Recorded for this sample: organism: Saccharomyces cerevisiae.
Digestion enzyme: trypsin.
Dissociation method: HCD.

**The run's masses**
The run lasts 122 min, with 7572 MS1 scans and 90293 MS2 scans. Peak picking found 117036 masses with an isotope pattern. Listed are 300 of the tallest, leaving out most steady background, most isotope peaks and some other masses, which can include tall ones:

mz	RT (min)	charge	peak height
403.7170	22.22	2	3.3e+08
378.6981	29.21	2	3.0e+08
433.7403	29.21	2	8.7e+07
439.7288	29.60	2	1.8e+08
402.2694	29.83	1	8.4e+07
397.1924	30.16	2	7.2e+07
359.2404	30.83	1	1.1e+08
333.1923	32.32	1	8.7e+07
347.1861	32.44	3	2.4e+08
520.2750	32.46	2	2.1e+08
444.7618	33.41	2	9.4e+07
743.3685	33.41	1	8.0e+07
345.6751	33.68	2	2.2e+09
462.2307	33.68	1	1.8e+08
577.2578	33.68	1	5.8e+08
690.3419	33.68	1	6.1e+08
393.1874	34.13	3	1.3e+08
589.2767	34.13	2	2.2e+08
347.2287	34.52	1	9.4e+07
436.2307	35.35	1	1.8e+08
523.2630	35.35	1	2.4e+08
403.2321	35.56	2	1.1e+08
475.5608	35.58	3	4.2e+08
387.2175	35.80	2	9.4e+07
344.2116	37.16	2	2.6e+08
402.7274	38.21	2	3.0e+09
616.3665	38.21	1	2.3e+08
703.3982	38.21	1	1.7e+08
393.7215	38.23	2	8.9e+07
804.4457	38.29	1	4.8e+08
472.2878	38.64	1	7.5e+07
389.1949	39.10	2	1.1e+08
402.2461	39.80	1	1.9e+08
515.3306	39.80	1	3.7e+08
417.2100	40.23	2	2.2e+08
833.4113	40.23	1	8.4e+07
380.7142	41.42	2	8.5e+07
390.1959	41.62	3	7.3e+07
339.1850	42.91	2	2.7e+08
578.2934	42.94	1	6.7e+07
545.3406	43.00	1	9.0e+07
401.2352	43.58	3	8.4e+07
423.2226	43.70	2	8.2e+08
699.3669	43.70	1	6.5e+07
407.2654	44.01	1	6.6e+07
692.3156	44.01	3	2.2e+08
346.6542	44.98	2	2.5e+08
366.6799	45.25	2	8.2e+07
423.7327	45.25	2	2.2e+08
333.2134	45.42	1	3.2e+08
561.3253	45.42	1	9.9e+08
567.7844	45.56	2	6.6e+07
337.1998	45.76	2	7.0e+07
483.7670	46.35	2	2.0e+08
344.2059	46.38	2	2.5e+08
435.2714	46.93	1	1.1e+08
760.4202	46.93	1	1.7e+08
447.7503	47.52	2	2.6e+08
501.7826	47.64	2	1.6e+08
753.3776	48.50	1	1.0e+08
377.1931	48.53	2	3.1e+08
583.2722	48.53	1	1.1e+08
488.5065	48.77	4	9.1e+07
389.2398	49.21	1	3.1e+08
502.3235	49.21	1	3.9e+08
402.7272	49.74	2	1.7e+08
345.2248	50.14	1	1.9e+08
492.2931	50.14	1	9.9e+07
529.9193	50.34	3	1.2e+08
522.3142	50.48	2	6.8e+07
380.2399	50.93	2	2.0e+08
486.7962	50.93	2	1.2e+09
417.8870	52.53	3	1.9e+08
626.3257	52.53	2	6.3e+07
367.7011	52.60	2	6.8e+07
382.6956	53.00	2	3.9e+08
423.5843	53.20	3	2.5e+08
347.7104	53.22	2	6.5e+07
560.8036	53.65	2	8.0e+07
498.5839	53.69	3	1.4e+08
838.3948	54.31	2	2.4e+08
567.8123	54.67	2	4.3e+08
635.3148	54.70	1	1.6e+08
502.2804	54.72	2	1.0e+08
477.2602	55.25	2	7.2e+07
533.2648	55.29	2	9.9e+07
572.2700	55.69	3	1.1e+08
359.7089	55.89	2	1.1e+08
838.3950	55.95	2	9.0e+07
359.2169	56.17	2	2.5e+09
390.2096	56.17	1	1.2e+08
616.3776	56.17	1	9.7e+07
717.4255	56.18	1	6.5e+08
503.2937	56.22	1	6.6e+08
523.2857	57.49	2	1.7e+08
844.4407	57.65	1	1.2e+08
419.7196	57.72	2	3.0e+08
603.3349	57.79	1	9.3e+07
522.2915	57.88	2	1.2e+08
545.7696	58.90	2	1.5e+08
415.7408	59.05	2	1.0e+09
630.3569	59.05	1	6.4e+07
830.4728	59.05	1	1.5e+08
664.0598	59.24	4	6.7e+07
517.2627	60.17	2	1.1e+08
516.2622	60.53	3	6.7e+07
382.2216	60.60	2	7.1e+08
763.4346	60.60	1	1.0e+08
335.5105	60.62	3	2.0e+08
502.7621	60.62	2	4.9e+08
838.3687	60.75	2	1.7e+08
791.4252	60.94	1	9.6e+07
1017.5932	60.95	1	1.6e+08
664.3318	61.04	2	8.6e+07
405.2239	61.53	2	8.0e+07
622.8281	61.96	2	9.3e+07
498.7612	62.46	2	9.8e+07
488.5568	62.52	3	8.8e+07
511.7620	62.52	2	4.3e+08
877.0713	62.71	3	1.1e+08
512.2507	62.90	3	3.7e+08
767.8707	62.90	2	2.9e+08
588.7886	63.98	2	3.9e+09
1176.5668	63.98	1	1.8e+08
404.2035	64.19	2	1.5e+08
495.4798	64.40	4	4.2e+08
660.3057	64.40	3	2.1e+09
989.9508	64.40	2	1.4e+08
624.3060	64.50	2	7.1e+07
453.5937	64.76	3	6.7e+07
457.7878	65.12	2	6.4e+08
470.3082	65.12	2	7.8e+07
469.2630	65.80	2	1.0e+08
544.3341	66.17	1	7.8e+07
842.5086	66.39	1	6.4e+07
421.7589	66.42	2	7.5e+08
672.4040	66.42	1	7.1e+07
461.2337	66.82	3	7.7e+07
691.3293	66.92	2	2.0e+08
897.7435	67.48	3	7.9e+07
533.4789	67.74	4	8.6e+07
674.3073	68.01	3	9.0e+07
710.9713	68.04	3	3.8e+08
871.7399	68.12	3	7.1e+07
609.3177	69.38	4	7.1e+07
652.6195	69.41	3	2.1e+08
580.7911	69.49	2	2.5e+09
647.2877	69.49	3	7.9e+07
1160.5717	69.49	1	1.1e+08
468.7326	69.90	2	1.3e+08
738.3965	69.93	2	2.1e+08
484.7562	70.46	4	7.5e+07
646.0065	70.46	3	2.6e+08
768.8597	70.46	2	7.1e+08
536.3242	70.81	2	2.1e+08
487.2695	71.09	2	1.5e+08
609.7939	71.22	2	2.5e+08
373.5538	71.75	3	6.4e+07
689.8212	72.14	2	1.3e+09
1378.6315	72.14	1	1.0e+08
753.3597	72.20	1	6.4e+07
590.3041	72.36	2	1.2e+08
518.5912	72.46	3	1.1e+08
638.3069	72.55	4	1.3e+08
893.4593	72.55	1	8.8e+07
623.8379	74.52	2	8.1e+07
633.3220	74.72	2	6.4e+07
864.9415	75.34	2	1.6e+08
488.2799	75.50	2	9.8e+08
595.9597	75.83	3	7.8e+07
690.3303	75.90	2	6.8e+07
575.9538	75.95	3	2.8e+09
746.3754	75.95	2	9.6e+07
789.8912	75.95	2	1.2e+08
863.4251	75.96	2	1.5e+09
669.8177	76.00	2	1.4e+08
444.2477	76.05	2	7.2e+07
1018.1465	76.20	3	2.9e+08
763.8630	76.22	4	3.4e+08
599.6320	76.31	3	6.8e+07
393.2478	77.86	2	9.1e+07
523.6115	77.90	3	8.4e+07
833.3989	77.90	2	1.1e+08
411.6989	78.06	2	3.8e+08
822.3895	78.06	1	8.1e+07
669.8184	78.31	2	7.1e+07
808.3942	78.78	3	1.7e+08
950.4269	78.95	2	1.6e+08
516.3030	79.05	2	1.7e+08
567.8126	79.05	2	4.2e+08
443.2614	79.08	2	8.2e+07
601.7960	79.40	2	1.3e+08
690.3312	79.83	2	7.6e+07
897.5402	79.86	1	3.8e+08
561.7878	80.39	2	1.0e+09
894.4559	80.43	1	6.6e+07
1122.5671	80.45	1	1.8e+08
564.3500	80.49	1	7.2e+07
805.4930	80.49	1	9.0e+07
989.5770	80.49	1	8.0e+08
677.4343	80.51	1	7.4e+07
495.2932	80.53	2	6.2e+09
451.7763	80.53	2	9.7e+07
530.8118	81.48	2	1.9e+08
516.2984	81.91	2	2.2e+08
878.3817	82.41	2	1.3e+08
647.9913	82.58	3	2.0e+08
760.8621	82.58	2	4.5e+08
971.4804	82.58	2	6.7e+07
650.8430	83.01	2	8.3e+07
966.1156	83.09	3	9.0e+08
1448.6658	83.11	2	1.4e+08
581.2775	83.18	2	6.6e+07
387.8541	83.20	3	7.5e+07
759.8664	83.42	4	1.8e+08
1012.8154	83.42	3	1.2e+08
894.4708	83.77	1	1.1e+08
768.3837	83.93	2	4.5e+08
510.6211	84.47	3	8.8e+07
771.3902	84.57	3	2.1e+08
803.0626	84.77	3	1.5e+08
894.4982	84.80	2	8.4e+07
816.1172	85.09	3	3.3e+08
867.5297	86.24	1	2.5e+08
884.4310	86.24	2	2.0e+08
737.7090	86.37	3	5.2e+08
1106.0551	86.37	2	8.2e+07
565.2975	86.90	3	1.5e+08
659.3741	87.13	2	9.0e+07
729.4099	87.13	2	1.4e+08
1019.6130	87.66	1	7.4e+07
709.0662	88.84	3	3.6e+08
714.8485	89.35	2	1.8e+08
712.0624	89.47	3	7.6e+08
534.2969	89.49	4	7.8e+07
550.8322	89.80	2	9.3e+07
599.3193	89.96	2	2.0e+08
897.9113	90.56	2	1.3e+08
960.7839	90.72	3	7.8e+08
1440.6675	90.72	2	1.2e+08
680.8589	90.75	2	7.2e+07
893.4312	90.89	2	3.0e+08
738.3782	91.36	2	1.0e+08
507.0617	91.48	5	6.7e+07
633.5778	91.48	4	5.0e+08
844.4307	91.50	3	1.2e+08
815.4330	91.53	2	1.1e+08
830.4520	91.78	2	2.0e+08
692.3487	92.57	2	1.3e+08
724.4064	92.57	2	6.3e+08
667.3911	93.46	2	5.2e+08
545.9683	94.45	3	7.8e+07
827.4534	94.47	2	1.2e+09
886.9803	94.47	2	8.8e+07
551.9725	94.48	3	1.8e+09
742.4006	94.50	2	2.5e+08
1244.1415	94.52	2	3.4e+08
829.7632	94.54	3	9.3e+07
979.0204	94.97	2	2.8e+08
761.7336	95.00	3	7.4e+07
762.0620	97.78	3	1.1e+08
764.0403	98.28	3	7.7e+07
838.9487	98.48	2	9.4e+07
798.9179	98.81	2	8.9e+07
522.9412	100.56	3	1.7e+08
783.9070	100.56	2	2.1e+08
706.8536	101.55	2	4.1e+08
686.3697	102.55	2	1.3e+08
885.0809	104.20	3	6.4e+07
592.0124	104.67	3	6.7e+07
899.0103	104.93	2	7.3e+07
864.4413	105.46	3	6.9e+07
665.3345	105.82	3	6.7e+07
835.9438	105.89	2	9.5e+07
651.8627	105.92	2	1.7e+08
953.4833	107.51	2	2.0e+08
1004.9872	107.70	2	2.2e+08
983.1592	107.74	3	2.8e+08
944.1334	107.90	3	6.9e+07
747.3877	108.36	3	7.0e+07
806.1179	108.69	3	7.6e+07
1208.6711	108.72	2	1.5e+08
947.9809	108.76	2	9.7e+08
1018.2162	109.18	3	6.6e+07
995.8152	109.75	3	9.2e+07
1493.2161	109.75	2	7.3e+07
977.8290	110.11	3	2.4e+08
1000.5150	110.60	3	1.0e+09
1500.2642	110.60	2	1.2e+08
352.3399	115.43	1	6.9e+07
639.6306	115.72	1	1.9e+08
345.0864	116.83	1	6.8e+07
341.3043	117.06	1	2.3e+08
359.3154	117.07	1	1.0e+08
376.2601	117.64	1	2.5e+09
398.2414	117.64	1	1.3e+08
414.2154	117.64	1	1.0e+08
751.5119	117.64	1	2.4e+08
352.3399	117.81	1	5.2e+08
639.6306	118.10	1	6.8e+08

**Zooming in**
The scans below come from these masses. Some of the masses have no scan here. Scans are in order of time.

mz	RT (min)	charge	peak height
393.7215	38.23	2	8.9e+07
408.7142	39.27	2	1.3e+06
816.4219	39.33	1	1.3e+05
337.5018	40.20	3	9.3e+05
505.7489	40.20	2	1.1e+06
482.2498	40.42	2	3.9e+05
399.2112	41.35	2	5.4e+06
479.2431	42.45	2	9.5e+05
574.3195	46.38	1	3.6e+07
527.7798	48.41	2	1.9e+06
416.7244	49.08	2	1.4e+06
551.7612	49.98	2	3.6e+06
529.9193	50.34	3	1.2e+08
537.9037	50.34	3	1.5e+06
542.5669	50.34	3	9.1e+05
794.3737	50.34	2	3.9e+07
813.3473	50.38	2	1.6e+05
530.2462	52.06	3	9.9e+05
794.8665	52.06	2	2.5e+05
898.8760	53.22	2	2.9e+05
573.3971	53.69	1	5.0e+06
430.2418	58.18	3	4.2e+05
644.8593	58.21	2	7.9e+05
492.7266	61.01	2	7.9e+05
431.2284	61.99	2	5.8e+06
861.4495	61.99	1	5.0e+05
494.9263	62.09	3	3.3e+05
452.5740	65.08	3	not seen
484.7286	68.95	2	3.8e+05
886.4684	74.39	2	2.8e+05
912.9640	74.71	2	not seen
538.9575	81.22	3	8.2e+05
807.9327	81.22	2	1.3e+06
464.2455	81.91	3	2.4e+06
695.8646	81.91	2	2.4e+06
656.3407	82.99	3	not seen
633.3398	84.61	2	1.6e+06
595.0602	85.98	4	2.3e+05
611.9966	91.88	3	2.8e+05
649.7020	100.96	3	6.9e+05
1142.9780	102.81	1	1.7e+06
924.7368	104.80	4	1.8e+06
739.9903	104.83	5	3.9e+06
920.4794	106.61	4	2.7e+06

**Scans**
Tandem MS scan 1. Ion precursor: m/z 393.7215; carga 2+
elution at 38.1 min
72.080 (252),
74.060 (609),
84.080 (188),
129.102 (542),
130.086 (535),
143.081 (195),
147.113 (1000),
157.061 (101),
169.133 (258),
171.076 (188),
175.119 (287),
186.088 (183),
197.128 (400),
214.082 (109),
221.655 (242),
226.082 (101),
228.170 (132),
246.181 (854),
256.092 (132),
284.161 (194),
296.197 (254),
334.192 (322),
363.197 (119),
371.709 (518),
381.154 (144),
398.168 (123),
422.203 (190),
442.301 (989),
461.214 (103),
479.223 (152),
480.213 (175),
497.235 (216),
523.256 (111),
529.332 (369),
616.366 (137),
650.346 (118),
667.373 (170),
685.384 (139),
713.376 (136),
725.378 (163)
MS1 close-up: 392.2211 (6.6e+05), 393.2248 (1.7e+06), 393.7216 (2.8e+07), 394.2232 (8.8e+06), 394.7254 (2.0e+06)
Putative peptide: QEPSVVK
Match probability: 0.75
Competing matches: something unlisted [0.25]
Peak annotations: 72.08 immonium V; 84.08 immonium K-NH3; 129.10 y1-H2O; 130.09 y1-NH3; 147.11 y1; 228.17 y2-H2O; 246.18 y2; 284.16 internal PSV; 523.26 b5-H2O; 529.33 y5

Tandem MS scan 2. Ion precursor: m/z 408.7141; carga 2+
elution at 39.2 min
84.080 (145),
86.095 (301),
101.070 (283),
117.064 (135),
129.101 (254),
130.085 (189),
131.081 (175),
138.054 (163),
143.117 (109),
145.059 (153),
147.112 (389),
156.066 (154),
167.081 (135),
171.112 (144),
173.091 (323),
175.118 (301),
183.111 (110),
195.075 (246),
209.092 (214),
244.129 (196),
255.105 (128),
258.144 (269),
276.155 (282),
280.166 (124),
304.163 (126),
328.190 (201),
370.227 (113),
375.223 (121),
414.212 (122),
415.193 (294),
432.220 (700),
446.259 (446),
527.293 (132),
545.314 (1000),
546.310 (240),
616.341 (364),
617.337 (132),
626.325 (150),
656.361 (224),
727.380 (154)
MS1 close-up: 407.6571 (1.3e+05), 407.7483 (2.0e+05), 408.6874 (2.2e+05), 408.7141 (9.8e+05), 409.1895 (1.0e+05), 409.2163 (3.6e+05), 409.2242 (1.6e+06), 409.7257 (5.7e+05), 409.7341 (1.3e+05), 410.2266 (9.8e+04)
Putative peptide: EAALQER
Match probability: 0.98
Peak annotations: 86.10 immonium L/I; 101.07 immonium Q; 173.09 a2; 175.12 y1; 244.13 a3; 304.16 y2; 414.21 y3-H2O; 415.19 y3-NH3; 432.22 y3; 527.29 y4-H2O; 545.31 y4; 616.34 y5

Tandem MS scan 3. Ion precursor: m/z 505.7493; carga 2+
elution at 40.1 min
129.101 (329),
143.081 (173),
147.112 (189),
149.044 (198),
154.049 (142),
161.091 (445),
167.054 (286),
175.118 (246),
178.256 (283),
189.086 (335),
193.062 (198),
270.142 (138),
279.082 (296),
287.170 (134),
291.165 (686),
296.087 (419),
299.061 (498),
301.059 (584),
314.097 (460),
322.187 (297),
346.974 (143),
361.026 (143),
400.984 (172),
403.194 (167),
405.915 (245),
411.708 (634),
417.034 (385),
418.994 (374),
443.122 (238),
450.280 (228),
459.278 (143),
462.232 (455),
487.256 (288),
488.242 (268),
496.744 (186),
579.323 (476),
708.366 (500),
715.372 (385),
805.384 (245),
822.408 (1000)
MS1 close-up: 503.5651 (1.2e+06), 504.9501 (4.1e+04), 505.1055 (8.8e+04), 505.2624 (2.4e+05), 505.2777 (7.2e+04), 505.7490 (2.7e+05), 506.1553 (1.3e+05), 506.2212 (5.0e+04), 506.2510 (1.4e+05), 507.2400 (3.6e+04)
Putative peptide: STNEEKFR
Match probability: 0.99
Peak annotations: 161.09 a2; 175.12 y1; 189.09 b2; 322.19 y2; 403.19 y6-NH3²⁺; 411.71 y6²⁺; 450.28 y3; 462.23 y7²⁺; 496.74 p-H2O²⁺; 579.32 y4; 708.37 y5; 805.38 y6-NH3; 822.41 y6

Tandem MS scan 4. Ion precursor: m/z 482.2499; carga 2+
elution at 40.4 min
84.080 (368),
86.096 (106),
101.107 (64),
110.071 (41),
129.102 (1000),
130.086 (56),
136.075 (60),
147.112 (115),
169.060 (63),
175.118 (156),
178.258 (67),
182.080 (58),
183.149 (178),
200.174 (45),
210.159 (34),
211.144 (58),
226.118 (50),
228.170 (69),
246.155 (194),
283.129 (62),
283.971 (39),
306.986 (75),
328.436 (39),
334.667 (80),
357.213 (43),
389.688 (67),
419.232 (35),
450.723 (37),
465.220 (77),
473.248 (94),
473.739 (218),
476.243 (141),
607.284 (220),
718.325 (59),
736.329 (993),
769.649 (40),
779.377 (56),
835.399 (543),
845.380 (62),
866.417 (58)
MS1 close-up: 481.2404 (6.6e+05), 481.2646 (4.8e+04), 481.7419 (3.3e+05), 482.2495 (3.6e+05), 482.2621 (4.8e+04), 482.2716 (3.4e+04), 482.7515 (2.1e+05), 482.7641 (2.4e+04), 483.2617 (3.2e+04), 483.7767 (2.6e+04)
Putative peptide: KVEMTEAR
Match probability: 0.99
Peak annotations: 84.08 immonium K-NH3; 101.11 a1; 175.12 y1; 200.17 a2; 210.16 b2-H2O; 211.14 b2-NH3; 228.17 b2; 246.16 y2; 357.21 b3; 473.25 p-H2O²⁺; 473.74 p-NH3²⁺; 476.24 y4; 607.28 y5; 718.33 y6-H2O; 736.33 y6; 835.40 y7

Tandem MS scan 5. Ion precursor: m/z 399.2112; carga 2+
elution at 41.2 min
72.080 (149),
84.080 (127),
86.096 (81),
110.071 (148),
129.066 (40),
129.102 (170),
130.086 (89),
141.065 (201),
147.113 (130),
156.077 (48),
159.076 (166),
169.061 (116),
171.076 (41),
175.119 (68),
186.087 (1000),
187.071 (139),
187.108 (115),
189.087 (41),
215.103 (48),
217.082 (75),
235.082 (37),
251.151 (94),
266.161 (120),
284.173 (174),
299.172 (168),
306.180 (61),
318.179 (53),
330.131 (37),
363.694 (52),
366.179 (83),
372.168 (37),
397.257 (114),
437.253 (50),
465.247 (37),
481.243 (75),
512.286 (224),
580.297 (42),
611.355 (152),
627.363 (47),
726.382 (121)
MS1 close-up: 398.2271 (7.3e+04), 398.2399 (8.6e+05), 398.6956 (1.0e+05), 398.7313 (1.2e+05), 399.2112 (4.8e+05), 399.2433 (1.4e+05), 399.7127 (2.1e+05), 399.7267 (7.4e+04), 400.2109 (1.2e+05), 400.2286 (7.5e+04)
Putative peptide: ADVDLHK
Match probability: 0.99
Peak annotations: 72.08 immonium V; 84.08 immonium K-NH3; 86.10 immonium L/I; 110.07 immonium H; 129.10 y1-H2O; 130.09 y1-NH3; 147.11 y1; 159.08 a2; 169.06 b2-H2O; 187.07 b2; 187.11 internal DV-CO; 215.10 internal DV; 251.15 internal LH; 266.16 y2-H2O; 284.17 y2; 306.18 y5²⁺; 330.13 internal DVD; 363.69 y6²⁺; 366.18 internal DLH; 397.26 y3; 465.25 internal VDLH; 512.29 y4; 611.36 y5; 726.38 y6

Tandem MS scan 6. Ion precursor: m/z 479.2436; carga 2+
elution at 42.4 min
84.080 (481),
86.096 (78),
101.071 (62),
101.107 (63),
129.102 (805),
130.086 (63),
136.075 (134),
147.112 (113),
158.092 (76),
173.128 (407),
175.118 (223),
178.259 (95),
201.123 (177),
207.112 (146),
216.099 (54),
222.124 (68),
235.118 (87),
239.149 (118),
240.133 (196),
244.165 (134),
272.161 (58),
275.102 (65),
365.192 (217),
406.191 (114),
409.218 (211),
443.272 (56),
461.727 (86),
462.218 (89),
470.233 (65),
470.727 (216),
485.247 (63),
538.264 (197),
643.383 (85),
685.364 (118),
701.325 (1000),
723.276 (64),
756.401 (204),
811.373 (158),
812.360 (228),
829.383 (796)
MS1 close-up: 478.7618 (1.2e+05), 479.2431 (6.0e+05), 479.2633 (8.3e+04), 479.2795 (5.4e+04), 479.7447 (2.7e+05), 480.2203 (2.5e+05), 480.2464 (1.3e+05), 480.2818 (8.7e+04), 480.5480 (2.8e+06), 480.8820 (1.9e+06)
Putative peptide: KQYEAYR
Match probability: 0.99
Peak annotations: 84.08 immonium K-NH3; 101.07 immonium Q; 101.11 a1; 136.08 immonium Y; 158.09 y1-NH3; 175.12 y1; 239.15 b2-H2O; 240.13 b2-NH3; 406.19 y6-H2O²⁺; 409.22 y3; 470.23 p-H2O²⁺; 470.73 p-NH3²⁺; 538.26 y4; 701.33 y5; 811.37 y6-H2O; 812.36 y6-NH3; 829.38 y6

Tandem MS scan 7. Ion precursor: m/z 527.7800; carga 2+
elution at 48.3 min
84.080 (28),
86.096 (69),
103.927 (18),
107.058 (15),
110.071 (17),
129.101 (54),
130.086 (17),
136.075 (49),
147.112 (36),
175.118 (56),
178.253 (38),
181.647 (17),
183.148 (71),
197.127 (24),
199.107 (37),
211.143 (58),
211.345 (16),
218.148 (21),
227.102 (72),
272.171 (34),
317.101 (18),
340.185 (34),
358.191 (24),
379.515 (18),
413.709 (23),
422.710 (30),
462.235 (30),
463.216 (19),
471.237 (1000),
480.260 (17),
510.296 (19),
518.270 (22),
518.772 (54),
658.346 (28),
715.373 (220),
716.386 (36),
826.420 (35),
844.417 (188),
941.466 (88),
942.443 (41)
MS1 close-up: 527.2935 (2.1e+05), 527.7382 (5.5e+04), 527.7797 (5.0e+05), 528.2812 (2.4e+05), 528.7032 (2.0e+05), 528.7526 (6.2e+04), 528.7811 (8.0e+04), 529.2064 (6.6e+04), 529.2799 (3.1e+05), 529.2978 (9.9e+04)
Putative peptide: LPEGEEKPR
Match probability: 0.99
Peak annotations: 84.08 immonium K-NH3; 86.10 immonium L/I; 175.12 y1; 183.15 a2; 199.11 internal PE-CO; 211.14 b2; 227.10 internal PE; 272.17 y2; 340.19 b3; 358.19 y6²⁺; 413.71 y7-H2O²⁺; 422.71 y7²⁺; 462.24 y8-H2O²⁺; 471.24 y8²⁺; 518.77 p-H2O²⁺; 658.35 y5; 715.37 y6; 844.42 y7; 941.47 y8

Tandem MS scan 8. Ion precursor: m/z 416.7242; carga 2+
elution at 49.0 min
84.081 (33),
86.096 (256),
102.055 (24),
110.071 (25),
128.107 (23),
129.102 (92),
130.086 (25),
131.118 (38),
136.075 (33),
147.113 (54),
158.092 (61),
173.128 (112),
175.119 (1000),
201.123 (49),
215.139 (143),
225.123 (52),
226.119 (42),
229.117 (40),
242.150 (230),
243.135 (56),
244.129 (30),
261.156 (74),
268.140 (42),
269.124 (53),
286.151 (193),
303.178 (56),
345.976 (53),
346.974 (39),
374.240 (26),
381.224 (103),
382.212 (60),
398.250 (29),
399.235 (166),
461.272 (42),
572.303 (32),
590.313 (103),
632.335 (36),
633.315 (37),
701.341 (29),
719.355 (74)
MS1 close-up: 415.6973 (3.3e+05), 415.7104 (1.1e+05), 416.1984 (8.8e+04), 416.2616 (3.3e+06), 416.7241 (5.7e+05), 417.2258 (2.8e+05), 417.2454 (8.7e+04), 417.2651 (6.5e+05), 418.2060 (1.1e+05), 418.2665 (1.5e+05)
Putative peptide: LEESLNK
Match probability: 0.99
Peak annotations: 84.08 immonium K-NH3; 86.10 immonium L/I; 102.06 immonium E; 129.10 y1-H2O; 130.09 y1-NH3; 147.11 y1; 215.14 a2; 225.12 b2-H2O; 243.14 b2; 244.13 y2-NH3; 261.16 y2; 374.24 y3; 461.27 y4; 590.31 y5; 701.34 y6-H2O; 719.36 y6

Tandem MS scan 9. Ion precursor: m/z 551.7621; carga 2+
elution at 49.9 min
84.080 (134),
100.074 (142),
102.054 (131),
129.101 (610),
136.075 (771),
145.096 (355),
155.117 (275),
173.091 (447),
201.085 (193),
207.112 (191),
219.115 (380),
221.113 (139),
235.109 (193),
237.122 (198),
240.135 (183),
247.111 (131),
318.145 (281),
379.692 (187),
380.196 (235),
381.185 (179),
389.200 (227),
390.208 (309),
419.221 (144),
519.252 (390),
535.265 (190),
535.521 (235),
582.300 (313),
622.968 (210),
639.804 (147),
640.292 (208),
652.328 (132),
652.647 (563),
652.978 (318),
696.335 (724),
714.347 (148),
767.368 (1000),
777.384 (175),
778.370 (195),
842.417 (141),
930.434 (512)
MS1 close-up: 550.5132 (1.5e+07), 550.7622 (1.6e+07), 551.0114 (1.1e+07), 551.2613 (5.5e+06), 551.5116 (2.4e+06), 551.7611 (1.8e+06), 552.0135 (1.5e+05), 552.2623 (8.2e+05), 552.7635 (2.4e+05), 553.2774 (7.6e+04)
Putative peptide: ATYANYNSAK
Match probability: 0.90
Peak annotations: 84.08 immonium K-NH3; 129.10 y1-H2O; 136.08 immonium Y; 145.10 a2; 173.09 b2; 318.15 b3-H2O; 419.22 y4; 696.34 y6; 767.37 y7; 930.43 y8

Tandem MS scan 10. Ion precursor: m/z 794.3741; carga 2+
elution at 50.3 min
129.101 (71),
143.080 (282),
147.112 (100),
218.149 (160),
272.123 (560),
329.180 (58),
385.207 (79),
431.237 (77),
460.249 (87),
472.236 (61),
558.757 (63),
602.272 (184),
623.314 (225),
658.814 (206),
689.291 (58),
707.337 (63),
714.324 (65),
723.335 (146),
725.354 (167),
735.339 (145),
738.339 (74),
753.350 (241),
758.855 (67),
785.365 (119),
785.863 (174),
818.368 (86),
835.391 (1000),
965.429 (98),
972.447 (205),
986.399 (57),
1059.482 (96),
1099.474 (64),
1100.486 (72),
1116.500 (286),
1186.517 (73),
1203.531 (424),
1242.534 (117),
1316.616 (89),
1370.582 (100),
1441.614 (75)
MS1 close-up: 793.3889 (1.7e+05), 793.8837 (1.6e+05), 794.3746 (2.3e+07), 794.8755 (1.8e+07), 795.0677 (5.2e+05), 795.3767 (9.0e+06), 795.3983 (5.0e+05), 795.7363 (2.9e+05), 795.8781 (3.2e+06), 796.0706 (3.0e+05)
Putative peptide: AAELSGSHPDYNQAK
Match probability: 0.99
Peak annotations: 129.10 y1-H2O; 143.08 b2; 147.11 y1; 218.15 y2; 272.12 b3; 329.18 y3-NH3; 385.21 b4; 460.25 y4; 472.24 b5; 558.76 y10²⁺; 602.27 y11²⁺; 623.31 y5; 658.81 y12²⁺; 689.29 internal PDYNQA; 714.32 y13-H2O²⁺; 723.34 y13²⁺; 725.35 a8; 735.34 b8-H2O; 738.34 y6; 753.35 b8; 758.86 y14²⁺; 785.37 p-H2O²⁺; 785.86 p-NH3²⁺; 818.37 y7-NH3; 835.39 y7; 965.43 b10; 972.45 y8; 1059.48 y9; 1099.47 y10-NH3; 1100.49 y10-NH3 isotope; 1116.50 y10; 1186.52 y11-NH3; 1203.53 y11; 1242.53 b12; 1316.62 y12; 1370.58 b13; 1441.61 b14

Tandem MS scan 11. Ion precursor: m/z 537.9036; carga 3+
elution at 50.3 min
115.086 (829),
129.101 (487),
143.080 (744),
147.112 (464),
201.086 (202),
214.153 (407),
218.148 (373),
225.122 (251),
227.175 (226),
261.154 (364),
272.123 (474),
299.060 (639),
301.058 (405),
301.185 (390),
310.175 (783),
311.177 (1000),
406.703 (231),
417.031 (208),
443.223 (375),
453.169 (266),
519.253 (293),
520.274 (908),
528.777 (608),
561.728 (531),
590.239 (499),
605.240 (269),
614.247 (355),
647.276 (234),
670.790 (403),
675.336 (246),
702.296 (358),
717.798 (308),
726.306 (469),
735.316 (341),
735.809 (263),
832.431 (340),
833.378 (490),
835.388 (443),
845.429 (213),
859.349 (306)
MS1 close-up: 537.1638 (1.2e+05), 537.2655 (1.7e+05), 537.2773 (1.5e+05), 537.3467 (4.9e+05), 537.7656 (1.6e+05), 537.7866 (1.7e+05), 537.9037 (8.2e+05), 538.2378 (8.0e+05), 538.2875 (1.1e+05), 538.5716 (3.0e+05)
Putative peptide: AAELSGSHPDYNQAK plus an aluminium ion in place of three protons (+23.958 Da), site not determined
Match probability: 0.40
Competing matches: something unlisted [0.60]
Peak annotations: 115.09 a2; 129.10 y1-H2O; 143.08 b2; 147.11 y1; 218.15 y2; 272.12 b3; 443.22 y4-NH3; 561.73 y10-H2O²⁺; 605.24 y11-H2O²⁺; 614.25 y11²⁺; 670.79 y12²⁺; 726.31 y13-H2O²⁺; 735.32 y13²⁺; 859.35 y7

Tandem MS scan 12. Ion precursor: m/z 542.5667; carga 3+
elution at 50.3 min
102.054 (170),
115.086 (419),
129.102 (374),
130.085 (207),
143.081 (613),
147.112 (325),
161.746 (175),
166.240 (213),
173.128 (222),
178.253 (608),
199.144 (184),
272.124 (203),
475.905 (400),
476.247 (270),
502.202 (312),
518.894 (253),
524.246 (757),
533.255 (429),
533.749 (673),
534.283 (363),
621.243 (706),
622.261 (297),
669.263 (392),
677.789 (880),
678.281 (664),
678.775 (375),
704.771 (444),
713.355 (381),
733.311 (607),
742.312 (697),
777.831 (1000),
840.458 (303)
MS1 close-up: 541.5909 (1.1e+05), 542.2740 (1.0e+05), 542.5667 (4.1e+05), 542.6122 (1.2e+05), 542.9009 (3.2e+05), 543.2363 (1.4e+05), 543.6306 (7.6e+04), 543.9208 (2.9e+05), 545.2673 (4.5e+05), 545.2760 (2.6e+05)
Compared with scan 10, the neutral mass is about 37.94 Da heavier. Recurring here: scan 10's b2, b3 and y1. Moved by the same mass, divided by the ion's charge: that scan's y11²⁺ to 621.24, y12²⁺ to 677.79, y13²⁺ to 742.31, y14²⁺ to 777.83.
Putative peptide: AAELSGSHPDYNQAK + a calcium ion in place of two protons (+37.947 Da) (site open)
Match probability: 0.90
Peak annotations: 102.05 immonium E; 115.09 a2; 129.10 y1-H2O; 130.09 y1-NH3; 143.08 b2; 147.11 y1; 272.12 b3; 502.20 b10²⁺; 621.24 y11²⁺; 669.26 y12-NH3²⁺; 677.79 y12²⁺; 704.77 b13²⁺; 733.31 y13-H2O²⁺; 742.31 y13²⁺; 777.83 y14²⁺

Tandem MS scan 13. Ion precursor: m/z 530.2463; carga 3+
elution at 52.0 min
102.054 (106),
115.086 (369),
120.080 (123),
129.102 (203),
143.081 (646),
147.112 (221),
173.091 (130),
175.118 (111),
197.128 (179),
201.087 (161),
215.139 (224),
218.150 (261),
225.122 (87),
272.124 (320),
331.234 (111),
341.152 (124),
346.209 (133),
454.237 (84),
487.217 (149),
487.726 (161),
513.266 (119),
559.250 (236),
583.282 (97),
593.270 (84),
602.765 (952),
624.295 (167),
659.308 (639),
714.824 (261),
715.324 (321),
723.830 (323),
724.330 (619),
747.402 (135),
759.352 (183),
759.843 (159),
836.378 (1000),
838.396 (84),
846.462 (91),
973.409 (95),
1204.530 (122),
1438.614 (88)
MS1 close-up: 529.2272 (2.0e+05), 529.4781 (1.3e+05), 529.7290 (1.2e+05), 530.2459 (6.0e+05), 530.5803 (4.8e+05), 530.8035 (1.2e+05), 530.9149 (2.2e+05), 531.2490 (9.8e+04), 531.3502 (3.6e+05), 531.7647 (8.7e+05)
Against scan 10, the neutral mass is about 0.98 Da heavier. Recurring here: that scan's b2, b3, y1 and y2. Moved by the same mass, divided by the ion's charge: scan 10's y5 to 624.30, y7 to 836.38, y10²⁺ to 559.25, y11 to 1204.53, y11²⁺ to 602.77.
Putative peptide: AAELSGSHPDYN[+0.9840]QAK
Match probability: 0.95
Peak annotations: 102.05 immonium E; 115.09 a2; 129.10 y1-H2O; 143.08 b2; 147.11 y1; 173.09 internal AE-CO; 201.09 internal AE; 218.15 y2; 272.12 b3; 346.21 y3; 454.24 b5-H2O; 487.22 y8²⁺; 559.25 y10²⁺; 602.77 y11²⁺; 624.30 y5; 659.31 y12²⁺; 714.82 y13-H2O²⁺; 715.32 y13-NH3²⁺; 723.83 y13²⁺; 759.35 y14²⁺; 836.38 y7; 1204.53 y11

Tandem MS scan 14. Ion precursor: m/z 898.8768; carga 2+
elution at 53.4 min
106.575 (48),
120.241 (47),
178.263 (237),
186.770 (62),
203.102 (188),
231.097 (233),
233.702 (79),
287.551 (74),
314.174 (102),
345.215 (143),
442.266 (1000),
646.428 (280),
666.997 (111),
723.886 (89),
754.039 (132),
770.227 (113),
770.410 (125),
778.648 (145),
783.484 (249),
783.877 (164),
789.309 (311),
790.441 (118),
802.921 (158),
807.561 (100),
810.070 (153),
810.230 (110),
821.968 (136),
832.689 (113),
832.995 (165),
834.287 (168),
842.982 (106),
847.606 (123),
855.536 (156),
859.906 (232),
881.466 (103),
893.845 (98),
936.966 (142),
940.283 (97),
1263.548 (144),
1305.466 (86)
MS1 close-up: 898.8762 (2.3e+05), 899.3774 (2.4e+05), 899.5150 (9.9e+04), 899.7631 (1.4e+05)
Putative peptide: TETDSGNNDEYEPPTK
Match probability: 0.80
Competing matches: something unlisted [0.20]
Peak annotations: 203.10 a2; 231.10 b2; 345.22 y3; 442.27 y4; 1263.55 y11

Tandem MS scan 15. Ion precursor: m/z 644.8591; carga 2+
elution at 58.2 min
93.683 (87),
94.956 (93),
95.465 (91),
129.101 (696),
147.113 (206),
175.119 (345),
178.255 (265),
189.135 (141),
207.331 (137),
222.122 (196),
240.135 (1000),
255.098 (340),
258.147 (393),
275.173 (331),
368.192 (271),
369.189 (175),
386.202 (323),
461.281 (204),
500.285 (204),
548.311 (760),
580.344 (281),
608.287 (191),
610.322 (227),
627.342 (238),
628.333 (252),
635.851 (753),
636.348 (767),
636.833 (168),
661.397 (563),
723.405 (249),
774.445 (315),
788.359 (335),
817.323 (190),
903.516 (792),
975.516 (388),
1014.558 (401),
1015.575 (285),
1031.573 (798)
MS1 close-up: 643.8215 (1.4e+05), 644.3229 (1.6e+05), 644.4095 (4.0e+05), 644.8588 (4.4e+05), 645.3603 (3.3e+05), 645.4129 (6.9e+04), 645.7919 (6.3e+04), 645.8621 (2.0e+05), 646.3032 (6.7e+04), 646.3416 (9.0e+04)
Putative peptide: EKQELLSSVQK
Match probability: 0.99
Peak annotations: 147.11 y1; 240.14 b2-H2O; 258.15 b2; 275.17 y2; 368.19 b3-H2O; 386.20 b3; 461.28 y4; 548.31 y5; 580.34 y10²⁺; 610.32 b5-H2O; 628.33 b5; 635.85 p-H2O²⁺; 636.35 p-NH3²⁺; 661.40 y6; 723.41 b6-H2O; 903.52 y8; 1014.56 b9; 1031.57 y9

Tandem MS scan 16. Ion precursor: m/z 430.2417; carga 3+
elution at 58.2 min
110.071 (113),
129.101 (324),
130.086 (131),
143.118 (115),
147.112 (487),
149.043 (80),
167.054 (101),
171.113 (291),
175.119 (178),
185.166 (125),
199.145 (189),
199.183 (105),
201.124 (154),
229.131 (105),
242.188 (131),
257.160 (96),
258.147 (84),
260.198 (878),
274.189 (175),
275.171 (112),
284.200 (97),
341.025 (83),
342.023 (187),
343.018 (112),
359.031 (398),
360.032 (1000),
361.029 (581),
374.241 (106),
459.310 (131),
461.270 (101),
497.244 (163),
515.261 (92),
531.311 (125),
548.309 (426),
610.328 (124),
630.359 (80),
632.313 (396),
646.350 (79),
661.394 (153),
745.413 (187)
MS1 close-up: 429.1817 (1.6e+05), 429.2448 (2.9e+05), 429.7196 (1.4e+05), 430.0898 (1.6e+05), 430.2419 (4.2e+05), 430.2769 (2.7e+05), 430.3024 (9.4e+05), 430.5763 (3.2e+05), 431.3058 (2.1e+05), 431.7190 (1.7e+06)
Same neutral mass as scan 15, in a different charge state and at about the same time. Shared peaks include that scan's b2, y1, y2, y4, y5 and y6.
Putative peptide: EKQELLSSVQK
Match probability: 0.99
Peak annotations: 129.10 y1-H2O; 130.09 y1-NH3; 147.11 y1; 257.16 y2-H2O; 258.15 b2; 275.17 y2; 374.24 y3; 461.27 y4; 497.24 b4-H2O; 548.31 y5; 610.33 b5-H2O; 661.39 y6

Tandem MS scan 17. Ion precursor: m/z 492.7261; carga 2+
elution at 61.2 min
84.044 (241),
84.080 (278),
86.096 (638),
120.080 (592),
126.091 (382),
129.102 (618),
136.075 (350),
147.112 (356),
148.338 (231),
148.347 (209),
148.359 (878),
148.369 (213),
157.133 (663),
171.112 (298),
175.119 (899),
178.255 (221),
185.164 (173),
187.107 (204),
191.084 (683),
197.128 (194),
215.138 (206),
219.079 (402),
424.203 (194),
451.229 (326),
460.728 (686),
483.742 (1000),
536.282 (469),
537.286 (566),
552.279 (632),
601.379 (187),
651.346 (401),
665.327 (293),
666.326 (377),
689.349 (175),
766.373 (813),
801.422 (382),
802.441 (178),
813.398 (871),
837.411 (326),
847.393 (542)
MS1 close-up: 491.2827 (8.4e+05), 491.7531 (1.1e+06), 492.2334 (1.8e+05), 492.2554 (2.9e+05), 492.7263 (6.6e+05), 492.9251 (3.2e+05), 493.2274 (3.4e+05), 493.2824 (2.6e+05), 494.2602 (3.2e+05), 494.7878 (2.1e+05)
Putative peptide: M[+15.9949]ADVTFER
Match probability: 0.99
Peak annotations: 84.04 immonium E-H2O; 120.08 immonium F; 175.12 y1; 191.08 a2; 219.08 b2; 451.23 y3; 460.73 p-CH4SO²⁺; 552.28 y4; 651.35 y5; 766.37 y6; 837.41 y7

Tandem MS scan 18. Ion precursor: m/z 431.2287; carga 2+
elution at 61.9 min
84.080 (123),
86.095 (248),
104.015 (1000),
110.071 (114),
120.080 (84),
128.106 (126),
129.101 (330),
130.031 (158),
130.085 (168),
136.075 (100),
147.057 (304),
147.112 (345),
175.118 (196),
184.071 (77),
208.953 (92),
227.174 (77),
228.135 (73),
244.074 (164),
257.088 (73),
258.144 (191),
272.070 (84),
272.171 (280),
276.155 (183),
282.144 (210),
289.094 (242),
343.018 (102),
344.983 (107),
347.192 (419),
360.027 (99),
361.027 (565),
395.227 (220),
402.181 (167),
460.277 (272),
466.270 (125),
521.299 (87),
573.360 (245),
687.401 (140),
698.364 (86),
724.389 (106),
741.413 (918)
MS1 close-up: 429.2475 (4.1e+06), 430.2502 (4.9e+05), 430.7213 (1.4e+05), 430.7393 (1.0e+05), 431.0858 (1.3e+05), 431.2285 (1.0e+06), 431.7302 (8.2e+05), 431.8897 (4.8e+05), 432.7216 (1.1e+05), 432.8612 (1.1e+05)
Putative peptide: C[+71.0371]NLLAEK
Match probability: 0.90
Peak annotations: 84.08 immonium K-NH3; 86.10 immonium L/I; 129.10 y1-H2O; 130.09 y1-NH3; 147.06 a1; 147.11 y1; 258.14 y2-H2O; 272.07 b2-NH3; 276.16 y2; 289.09 b2; 347.19 y3; 402.18 b3; 460.28 y4; 573.36 y5; 687.40 y6

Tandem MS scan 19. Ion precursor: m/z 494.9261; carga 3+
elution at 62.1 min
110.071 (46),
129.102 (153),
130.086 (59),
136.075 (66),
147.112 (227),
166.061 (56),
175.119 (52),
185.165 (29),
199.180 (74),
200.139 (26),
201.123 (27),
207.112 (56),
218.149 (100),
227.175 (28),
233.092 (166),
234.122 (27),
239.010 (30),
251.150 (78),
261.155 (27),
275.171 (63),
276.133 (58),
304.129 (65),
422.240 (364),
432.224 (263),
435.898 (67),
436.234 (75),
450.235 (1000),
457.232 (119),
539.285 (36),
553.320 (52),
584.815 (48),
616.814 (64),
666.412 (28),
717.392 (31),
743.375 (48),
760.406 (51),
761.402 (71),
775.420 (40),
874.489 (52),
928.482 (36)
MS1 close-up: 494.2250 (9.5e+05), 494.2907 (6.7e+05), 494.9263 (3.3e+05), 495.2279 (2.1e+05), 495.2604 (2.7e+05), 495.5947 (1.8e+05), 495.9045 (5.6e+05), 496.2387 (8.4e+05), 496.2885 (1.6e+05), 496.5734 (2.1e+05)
Putative peptide: IHGQSFM[+15.9949]LHQIR
Match probability: 0.90
Peak annotations: 110.07 immonium H; 175.12 y1; 251.15 b2; 436.23 b4; 457.23 y11³⁺; 553.32 y4; 584.82 y10-CH4SO²⁺; 616.81 y10²⁺; 666.41 y5

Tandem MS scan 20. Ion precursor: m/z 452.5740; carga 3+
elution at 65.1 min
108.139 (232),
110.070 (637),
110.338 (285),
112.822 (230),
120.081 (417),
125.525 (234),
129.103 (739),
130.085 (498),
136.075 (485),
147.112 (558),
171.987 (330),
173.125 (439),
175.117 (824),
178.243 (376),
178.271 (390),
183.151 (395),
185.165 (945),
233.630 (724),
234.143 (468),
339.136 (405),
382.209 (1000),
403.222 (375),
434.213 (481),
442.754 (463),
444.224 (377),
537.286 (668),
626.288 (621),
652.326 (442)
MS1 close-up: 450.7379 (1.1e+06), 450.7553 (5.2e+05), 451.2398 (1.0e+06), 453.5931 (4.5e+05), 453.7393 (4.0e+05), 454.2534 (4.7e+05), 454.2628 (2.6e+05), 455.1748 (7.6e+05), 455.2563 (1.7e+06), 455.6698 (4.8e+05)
Putative peptide: no confident match

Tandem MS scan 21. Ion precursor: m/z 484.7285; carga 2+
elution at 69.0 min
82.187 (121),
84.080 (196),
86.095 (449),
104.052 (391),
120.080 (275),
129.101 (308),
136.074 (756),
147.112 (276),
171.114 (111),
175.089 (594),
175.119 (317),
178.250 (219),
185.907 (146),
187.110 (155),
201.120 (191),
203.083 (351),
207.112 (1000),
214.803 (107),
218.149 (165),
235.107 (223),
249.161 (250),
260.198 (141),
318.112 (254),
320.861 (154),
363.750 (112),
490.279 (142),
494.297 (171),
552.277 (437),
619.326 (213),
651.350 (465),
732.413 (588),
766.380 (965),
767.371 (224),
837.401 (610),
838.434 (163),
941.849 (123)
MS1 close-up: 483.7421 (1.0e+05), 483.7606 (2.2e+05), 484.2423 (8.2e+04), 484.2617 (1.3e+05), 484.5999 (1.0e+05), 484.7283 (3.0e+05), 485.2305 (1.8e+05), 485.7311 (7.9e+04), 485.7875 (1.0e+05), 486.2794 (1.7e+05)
Against scan 17, the neutral mass is about 16.00 Da lighter. Recurring here: that scan's y1, y4, y5, y6 and y7. Shifted by that mass: that scan's b2 to 203.08.
Putative peptide: MADVTFER
Match probability: 0.98
Peak annotations: 104.05 immonium M; 120.08 immonium F; 175.09 a2; 175.12 y1; 203.08 b2; 318.11 b3; 552.28 y4; 651.35 y5; 766.38 y6; 837.40 y7

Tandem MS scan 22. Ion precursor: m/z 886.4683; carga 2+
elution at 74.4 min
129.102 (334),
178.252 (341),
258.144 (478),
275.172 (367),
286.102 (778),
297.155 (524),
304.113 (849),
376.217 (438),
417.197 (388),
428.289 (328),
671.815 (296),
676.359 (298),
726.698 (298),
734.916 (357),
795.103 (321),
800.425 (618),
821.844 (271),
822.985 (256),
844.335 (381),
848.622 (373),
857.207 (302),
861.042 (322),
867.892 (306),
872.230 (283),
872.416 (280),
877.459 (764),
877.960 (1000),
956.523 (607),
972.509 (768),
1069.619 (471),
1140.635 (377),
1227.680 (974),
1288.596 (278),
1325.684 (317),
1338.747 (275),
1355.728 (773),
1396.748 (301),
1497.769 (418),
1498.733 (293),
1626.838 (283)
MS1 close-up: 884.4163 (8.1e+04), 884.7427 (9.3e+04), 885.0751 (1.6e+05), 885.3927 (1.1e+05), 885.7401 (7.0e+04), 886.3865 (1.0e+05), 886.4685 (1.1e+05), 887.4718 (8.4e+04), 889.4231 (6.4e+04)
Putative peptide: SSEIQSAIRPAGQATQK
Match probability: 0.99
Peak annotations: 129.10 y1-H2O; 258.14 y2-NH3; 275.17 y2; 286.10 b3-H2O; 304.11 b3; 376.22 y3; 417.20 b4; 734.92 y14²⁺; 800.43 y8; 877.46 p-H2O²⁺; 877.96 p-NH3²⁺; 956.52 y9; 972.51 b9; 1069.62 y10; 1140.64 y11; 1227.68 y12; 1325.68 b13; 1355.73 y13; 1497.77 b15

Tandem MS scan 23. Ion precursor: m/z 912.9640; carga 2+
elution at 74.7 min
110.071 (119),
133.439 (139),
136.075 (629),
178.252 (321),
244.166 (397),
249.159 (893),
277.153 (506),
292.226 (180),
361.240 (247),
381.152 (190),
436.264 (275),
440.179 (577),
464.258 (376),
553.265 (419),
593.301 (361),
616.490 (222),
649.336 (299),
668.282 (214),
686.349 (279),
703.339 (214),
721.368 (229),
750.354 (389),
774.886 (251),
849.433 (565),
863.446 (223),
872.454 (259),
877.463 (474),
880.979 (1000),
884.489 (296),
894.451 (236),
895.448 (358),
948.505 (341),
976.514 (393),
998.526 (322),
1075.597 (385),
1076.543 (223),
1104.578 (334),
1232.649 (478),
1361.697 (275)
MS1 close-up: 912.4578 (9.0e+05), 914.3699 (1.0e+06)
Putative peptide: LVGGHEGAGVVVGM[+15.9949]GENVK
Match probability: 0.80
Competing matches: something unlisted [0.20]
Peak annotations: 110.07 immonium H; 381.15 internal GGHE; 464.26 b5; 593.30 b6; 686.35 y7-CH4SO; 703.34 b8-H2O; 721.37 b8; 750.35 y7; 849.43 y8; 877.46 b10; 880.98 p-CH4SO²⁺; 884.49 y9-CH4SO; 948.51 y9; 976.51 b11; 1075.60 b12; 1104.58 y11; 1232.65 y13; 1361.70 y14

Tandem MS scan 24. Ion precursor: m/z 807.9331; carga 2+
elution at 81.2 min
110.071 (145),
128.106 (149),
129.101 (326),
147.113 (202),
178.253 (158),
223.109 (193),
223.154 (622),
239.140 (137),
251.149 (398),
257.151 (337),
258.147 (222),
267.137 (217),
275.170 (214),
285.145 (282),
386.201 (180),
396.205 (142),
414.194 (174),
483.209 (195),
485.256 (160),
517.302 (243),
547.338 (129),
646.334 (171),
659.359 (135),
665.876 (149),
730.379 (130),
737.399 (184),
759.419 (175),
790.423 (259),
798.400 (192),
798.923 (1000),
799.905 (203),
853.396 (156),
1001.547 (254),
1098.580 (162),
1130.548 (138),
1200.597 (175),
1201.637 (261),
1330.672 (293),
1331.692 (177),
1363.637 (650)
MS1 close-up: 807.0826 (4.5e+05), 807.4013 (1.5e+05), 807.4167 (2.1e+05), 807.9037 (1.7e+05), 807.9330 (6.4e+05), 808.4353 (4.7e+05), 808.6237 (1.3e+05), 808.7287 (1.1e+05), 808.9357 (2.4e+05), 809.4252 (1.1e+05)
Putative peptide: [+42.0106]-LEESLNKLELEQK
Match probability: 0.90
Peak annotations: 128.11 a1; 129.10 y1-H2O; 147.11 y1; 257.15 a2; 258.15 y2-NH3; 267.14 b2-H2O; 275.17 y2; 285.15 b2; 386.20 y3-H2O; 414.19 b3; 483.21 b4-H2O; 485.26 internal LELE; 517.30 y4; 646.33 y5; 665.88 y11²⁺; 730.38 y12²⁺; 759.42 y6; 798.92 p-H2O²⁺; 1001.55 y8; 1098.58 b9

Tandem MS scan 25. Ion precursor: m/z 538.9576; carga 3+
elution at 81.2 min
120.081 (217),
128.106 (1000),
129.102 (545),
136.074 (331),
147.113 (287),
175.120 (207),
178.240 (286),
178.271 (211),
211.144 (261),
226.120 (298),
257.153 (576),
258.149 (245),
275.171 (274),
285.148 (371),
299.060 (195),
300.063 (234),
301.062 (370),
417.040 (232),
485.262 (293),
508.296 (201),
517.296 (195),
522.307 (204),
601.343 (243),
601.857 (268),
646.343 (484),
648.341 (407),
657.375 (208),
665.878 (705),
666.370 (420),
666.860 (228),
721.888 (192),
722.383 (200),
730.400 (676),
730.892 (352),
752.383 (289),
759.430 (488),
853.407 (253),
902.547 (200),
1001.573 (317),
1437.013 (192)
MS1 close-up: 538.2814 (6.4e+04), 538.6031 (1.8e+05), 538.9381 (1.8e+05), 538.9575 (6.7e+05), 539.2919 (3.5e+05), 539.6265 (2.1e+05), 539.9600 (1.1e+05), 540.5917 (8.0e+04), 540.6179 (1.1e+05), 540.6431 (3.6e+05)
The same neutral mass as scan 24, in a different charge state and at about the same time. The peaks in common include that scan's b2, y1, y2, y4, y5, y6 and y11²⁺.
Putative peptide: [+42.0106]-LEESLNKLELEQK
Match probability: 0.80
Competing matches: something unlisted [0.20]
Peak annotations: 128.11 a1; 129.10 y1-H2O; 147.11 y1; 257.15 a2; 258.15 y2-NH3; 275.17 y2; 285.15 b2; 485.26 b8²⁺; 517.30 y4; 601.34 y10²⁺; 646.34 y5; 665.88 y11²⁺; 730.40 y12²⁺; 759.43 y6; 1001.57 y8

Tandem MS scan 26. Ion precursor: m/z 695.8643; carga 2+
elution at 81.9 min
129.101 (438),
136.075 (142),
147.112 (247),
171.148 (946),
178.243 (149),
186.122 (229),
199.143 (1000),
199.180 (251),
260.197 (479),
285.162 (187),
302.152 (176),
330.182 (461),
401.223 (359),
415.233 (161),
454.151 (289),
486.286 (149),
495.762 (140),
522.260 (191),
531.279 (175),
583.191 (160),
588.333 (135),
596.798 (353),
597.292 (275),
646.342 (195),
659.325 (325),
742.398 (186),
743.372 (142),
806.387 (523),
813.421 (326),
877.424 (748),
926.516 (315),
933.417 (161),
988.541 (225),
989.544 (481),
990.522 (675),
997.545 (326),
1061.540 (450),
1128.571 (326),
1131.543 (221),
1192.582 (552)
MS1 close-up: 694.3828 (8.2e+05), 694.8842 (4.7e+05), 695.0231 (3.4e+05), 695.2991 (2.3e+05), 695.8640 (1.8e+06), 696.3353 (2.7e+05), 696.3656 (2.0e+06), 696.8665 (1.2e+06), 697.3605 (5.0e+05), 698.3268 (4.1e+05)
Putative peptide: VVMALAFHM[+15.9949]DIK
Match probability: 0.99
Peak annotations: 129.10 y1-H2O; 147.11 y1; 171.15 a2; 199.14 b2; 260.20 y2; 302.15 internal VMA; 330.18 b3; 401.22 b4; 495.76 y8²⁺; 522.26 y4; 531.28 y9²⁺; 596.80 y10²⁺; 646.34 y11²⁺; 659.33 y5; 806.39 y6; 813.42 y7-CH4SO; 877.42 y7; 926.52 y8-CH4SO; 990.52 y8; 997.55 y9-CH4SO; 1061.54 y9; 1131.54 b10; 1192.58 y10

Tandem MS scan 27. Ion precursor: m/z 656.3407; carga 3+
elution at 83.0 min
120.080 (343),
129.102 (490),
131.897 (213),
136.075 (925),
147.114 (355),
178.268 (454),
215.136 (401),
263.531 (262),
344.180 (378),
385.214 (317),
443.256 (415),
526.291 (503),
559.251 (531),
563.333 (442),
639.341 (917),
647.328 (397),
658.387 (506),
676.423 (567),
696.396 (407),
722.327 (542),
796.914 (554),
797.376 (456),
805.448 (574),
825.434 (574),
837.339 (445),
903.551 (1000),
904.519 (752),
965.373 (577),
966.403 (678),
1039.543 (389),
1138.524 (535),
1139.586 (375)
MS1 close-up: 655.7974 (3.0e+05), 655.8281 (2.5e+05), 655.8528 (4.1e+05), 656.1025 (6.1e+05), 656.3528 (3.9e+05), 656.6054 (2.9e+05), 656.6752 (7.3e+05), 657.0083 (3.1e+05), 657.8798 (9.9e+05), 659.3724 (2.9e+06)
Putative peptide: KNNSDYDQVNLLTTTIK
Match probability: 0.90
Peak annotations: 129.10 y1-H2O; 136.08 immonium Y; 147.11 y1; 559.25 b5; 563.33 y5; 676.42 y6; 796.91 y14-H2O²⁺; 837.34 b7; 903.55 y8

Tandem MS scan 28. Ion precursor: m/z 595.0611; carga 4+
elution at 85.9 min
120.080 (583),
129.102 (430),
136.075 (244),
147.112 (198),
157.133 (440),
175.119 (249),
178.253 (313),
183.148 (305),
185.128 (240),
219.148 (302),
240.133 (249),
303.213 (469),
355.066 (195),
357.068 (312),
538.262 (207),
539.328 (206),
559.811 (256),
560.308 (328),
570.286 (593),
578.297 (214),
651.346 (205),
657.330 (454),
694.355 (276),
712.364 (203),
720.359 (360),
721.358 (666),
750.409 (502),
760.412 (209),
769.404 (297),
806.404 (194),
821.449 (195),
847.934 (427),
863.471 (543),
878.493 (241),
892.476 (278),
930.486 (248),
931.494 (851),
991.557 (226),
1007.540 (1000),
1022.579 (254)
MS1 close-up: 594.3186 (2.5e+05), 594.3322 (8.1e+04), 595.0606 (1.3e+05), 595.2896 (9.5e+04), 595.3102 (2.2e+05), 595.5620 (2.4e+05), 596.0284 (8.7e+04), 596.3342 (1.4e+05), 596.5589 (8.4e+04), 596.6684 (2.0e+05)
Putative peptide: KPTNEIPTEHIYLFEFDKR
Match probability: 0.90
Peak annotations: 120.08 immonium F; 136.08 immonium Y; 175.12 y1; 303.21 y2; 570.29 b5; 694.36 y5; 712.36 b12²⁺; 847.93 y13²⁺; 863.47 b8-H2O

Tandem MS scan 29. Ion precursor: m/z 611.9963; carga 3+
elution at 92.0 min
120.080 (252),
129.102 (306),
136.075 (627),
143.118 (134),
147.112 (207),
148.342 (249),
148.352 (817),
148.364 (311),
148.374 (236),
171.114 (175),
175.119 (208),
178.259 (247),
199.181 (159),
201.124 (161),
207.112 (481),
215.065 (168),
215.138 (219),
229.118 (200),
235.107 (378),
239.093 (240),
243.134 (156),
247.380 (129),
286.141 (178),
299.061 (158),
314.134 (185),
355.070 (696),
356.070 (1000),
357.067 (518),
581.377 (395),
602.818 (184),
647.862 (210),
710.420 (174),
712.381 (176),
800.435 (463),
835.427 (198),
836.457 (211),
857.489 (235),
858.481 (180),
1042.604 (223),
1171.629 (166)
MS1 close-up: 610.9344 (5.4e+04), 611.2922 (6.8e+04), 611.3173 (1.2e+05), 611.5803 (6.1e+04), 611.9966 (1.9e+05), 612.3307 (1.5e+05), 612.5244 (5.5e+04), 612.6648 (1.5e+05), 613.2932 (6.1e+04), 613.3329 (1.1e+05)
Putative peptide: YASDILEGKFEPVIPR
Match probability: 0.90
Peak annotations: 120.08 immonium F; 136.08 immonium Y; 175.12 y1; 207.11 a2; 235.11 b2; 581.38 y5; 710.42 y6; 800.44 y14²⁺; 857.49 y7; 1042.60 y9

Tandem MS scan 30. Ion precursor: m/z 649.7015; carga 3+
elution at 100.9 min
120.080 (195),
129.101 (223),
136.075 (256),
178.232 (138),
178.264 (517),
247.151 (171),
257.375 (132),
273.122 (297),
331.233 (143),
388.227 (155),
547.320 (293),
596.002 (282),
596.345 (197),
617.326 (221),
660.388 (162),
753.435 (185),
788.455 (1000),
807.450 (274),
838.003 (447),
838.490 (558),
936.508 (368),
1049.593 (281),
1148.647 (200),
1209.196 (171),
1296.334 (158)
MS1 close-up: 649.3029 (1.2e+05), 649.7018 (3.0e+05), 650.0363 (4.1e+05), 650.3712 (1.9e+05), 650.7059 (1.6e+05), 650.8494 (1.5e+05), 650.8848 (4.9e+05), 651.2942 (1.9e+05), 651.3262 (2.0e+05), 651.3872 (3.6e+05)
Putative peptide: GSQVAVEKVIEFLSANKK
Match probability: 0.90
Peak annotations: 120.08 immonium F; 129.10 y1-H2O; 273.12 b3; 547.32 y5; 788.46 y14²⁺; 838.00 y15²⁺; 936.51 y8; 1049.59 y9; 1148.65 y10

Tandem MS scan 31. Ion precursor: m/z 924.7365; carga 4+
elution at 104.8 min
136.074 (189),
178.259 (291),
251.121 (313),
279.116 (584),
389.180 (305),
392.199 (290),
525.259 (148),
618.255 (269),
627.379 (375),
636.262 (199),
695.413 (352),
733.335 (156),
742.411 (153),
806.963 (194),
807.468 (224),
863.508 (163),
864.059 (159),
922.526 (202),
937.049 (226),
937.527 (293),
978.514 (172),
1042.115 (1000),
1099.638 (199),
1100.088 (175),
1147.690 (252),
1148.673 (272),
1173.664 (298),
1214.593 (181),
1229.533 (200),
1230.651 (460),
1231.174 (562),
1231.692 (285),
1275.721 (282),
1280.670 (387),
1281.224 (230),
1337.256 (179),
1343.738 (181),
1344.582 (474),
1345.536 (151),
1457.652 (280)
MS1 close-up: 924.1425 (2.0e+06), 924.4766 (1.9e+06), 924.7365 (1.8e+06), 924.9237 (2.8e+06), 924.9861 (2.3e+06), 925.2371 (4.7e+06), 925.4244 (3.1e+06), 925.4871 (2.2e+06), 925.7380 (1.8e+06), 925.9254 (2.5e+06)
Putative peptide: QEYTNPYQLVDFDPLFISHLGAPKPLHVSLTR
Match probability: 0.90
Peak annotations: 136.07 immonium Y; 389.18 internal PYQ; 618.26 b5-H2O; 636.26 b5; 806.96 y15²⁺; 807.47 y7-H2O; 863.51 y16²⁺; 937.05 y17²⁺; 1042.12 y19²⁺; 1099.64 y20²⁺; 1147.69 y10; 1230.65 y22²⁺

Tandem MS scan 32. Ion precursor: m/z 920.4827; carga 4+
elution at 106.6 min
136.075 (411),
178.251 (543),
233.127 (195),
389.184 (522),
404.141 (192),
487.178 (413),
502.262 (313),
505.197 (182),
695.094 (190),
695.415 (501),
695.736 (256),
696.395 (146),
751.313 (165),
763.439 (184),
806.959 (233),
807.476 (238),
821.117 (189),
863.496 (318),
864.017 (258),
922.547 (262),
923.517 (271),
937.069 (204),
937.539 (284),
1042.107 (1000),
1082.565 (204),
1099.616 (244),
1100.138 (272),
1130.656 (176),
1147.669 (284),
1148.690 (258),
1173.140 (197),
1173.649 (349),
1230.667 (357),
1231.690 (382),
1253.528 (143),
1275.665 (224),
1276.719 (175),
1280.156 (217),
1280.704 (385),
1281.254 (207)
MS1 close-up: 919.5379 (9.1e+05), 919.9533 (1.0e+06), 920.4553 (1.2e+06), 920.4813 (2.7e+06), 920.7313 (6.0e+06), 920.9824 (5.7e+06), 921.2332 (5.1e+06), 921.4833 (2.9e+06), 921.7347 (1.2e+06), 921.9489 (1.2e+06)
Against scan 31, this peptide measures about 17.02 Da lighter. Recurring here: scan 31's y10, y15²⁺, y16²⁺, y19²⁺, y20²⁺ and y22²⁺.
Putative peptide: [-17.0265]-QEYTNPYQLVDFDPLFISHLGAPKPLHVSLTR
Match probability: 0.90
Peak annotations: 136.08 immonium Y; 404.14 b3; 487.18 b4-H2O; 502.26 internal PYQL; 505.20 b4; 763.44 y14²⁺; 806.96 y15²⁺; 807.48 y7-H2O; 863.50 y16²⁺; 922.55 y8; 1042.11 y19²⁺; 1099.62 y20²⁺; 1130.66 y10-NH3; 1147.67 y10; 1173.14 y21²⁺; 1173.65 y21²⁺ isotope; 1230.67 y22²⁺

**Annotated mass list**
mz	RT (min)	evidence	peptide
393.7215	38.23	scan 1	QEPSVVK (uncertain)
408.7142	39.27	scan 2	EAALQER
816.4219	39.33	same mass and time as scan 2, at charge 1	EAALQER
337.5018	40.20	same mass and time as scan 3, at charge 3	STNEEKFR
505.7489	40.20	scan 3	STNEEKFR
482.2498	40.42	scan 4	KVEMTEAR
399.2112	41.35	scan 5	ADVDLHK
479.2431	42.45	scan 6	KQYEAYR
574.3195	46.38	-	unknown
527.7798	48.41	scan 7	LPEGEEKPR
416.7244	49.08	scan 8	LEESLNK
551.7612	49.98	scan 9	ATYANYNSAK
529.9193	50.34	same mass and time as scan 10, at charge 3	AAELSGSHPDYNQAK
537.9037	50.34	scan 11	AAELSGSHPDYNQAK plus an aluminium ion in place of three protons (+23.958 Da), site not determined (only a guess)
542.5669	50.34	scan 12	AAELSGSHPDYNQAK with a calcium ion in place of two protons (+37.947 Da) (unlocalised)
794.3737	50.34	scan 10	AAELSGSHPDYNQAK
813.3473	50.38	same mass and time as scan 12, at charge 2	AAELSGSHPDYNQAK with a calcium ion in place of two protons (+37.947 Da); the site is not settled
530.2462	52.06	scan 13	AAELSGSHPDYN[+0.9840]QAK
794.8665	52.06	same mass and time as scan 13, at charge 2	AAELSGSHPDYN[+0.9840]QAK
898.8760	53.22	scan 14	TETDSGNNDEYEPPTK (uncertain)
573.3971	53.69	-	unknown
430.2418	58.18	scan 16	EKQELLSSVQK
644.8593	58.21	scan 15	EKQELLSSVQK
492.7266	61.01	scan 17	M[+15.9949]ADVTFER
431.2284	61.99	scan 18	C[+71.0371]NLLAEK
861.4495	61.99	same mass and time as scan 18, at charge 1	C[+71.0371]NLLAEK
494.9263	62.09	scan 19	IHGQSFM[+15.9949]LHQIR
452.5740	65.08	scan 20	unknown
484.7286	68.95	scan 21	MADVTFER
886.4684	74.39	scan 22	SSEIQSAIRPAGQATQK
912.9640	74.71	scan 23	LVGGHEGAGVVVGM[+15.9949]GENVK (uncertain)
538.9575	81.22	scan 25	[+42.0106]-LEESLNKLELEQK (uncertain)
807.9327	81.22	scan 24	[+42.0106]-LEESLNKLELEQK
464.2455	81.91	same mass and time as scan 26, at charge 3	VVMALAFHM[+15.9949]DIK
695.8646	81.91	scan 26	VVMALAFHM[+15.9949]DIK
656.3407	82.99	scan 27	KNNSDYDQVNLLTTTIK
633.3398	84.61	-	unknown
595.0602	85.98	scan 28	KPTNEIPTEHIYLFEFDKR
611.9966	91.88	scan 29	YASDILEGKFEPVIPR
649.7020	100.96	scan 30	GSQVAVEKVIEFLSANKK
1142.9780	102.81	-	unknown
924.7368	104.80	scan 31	QEYTNPYQLVDFDPLFISHLGAPKPLHVSLTR
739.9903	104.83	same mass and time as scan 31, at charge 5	QEYTNPYQLVDFDPLFISHLGAPKPLHVSLTR
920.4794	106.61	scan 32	[-17.0265]-QEYTNPYQLVDFDPLFISHLGAPKPLHVSLTR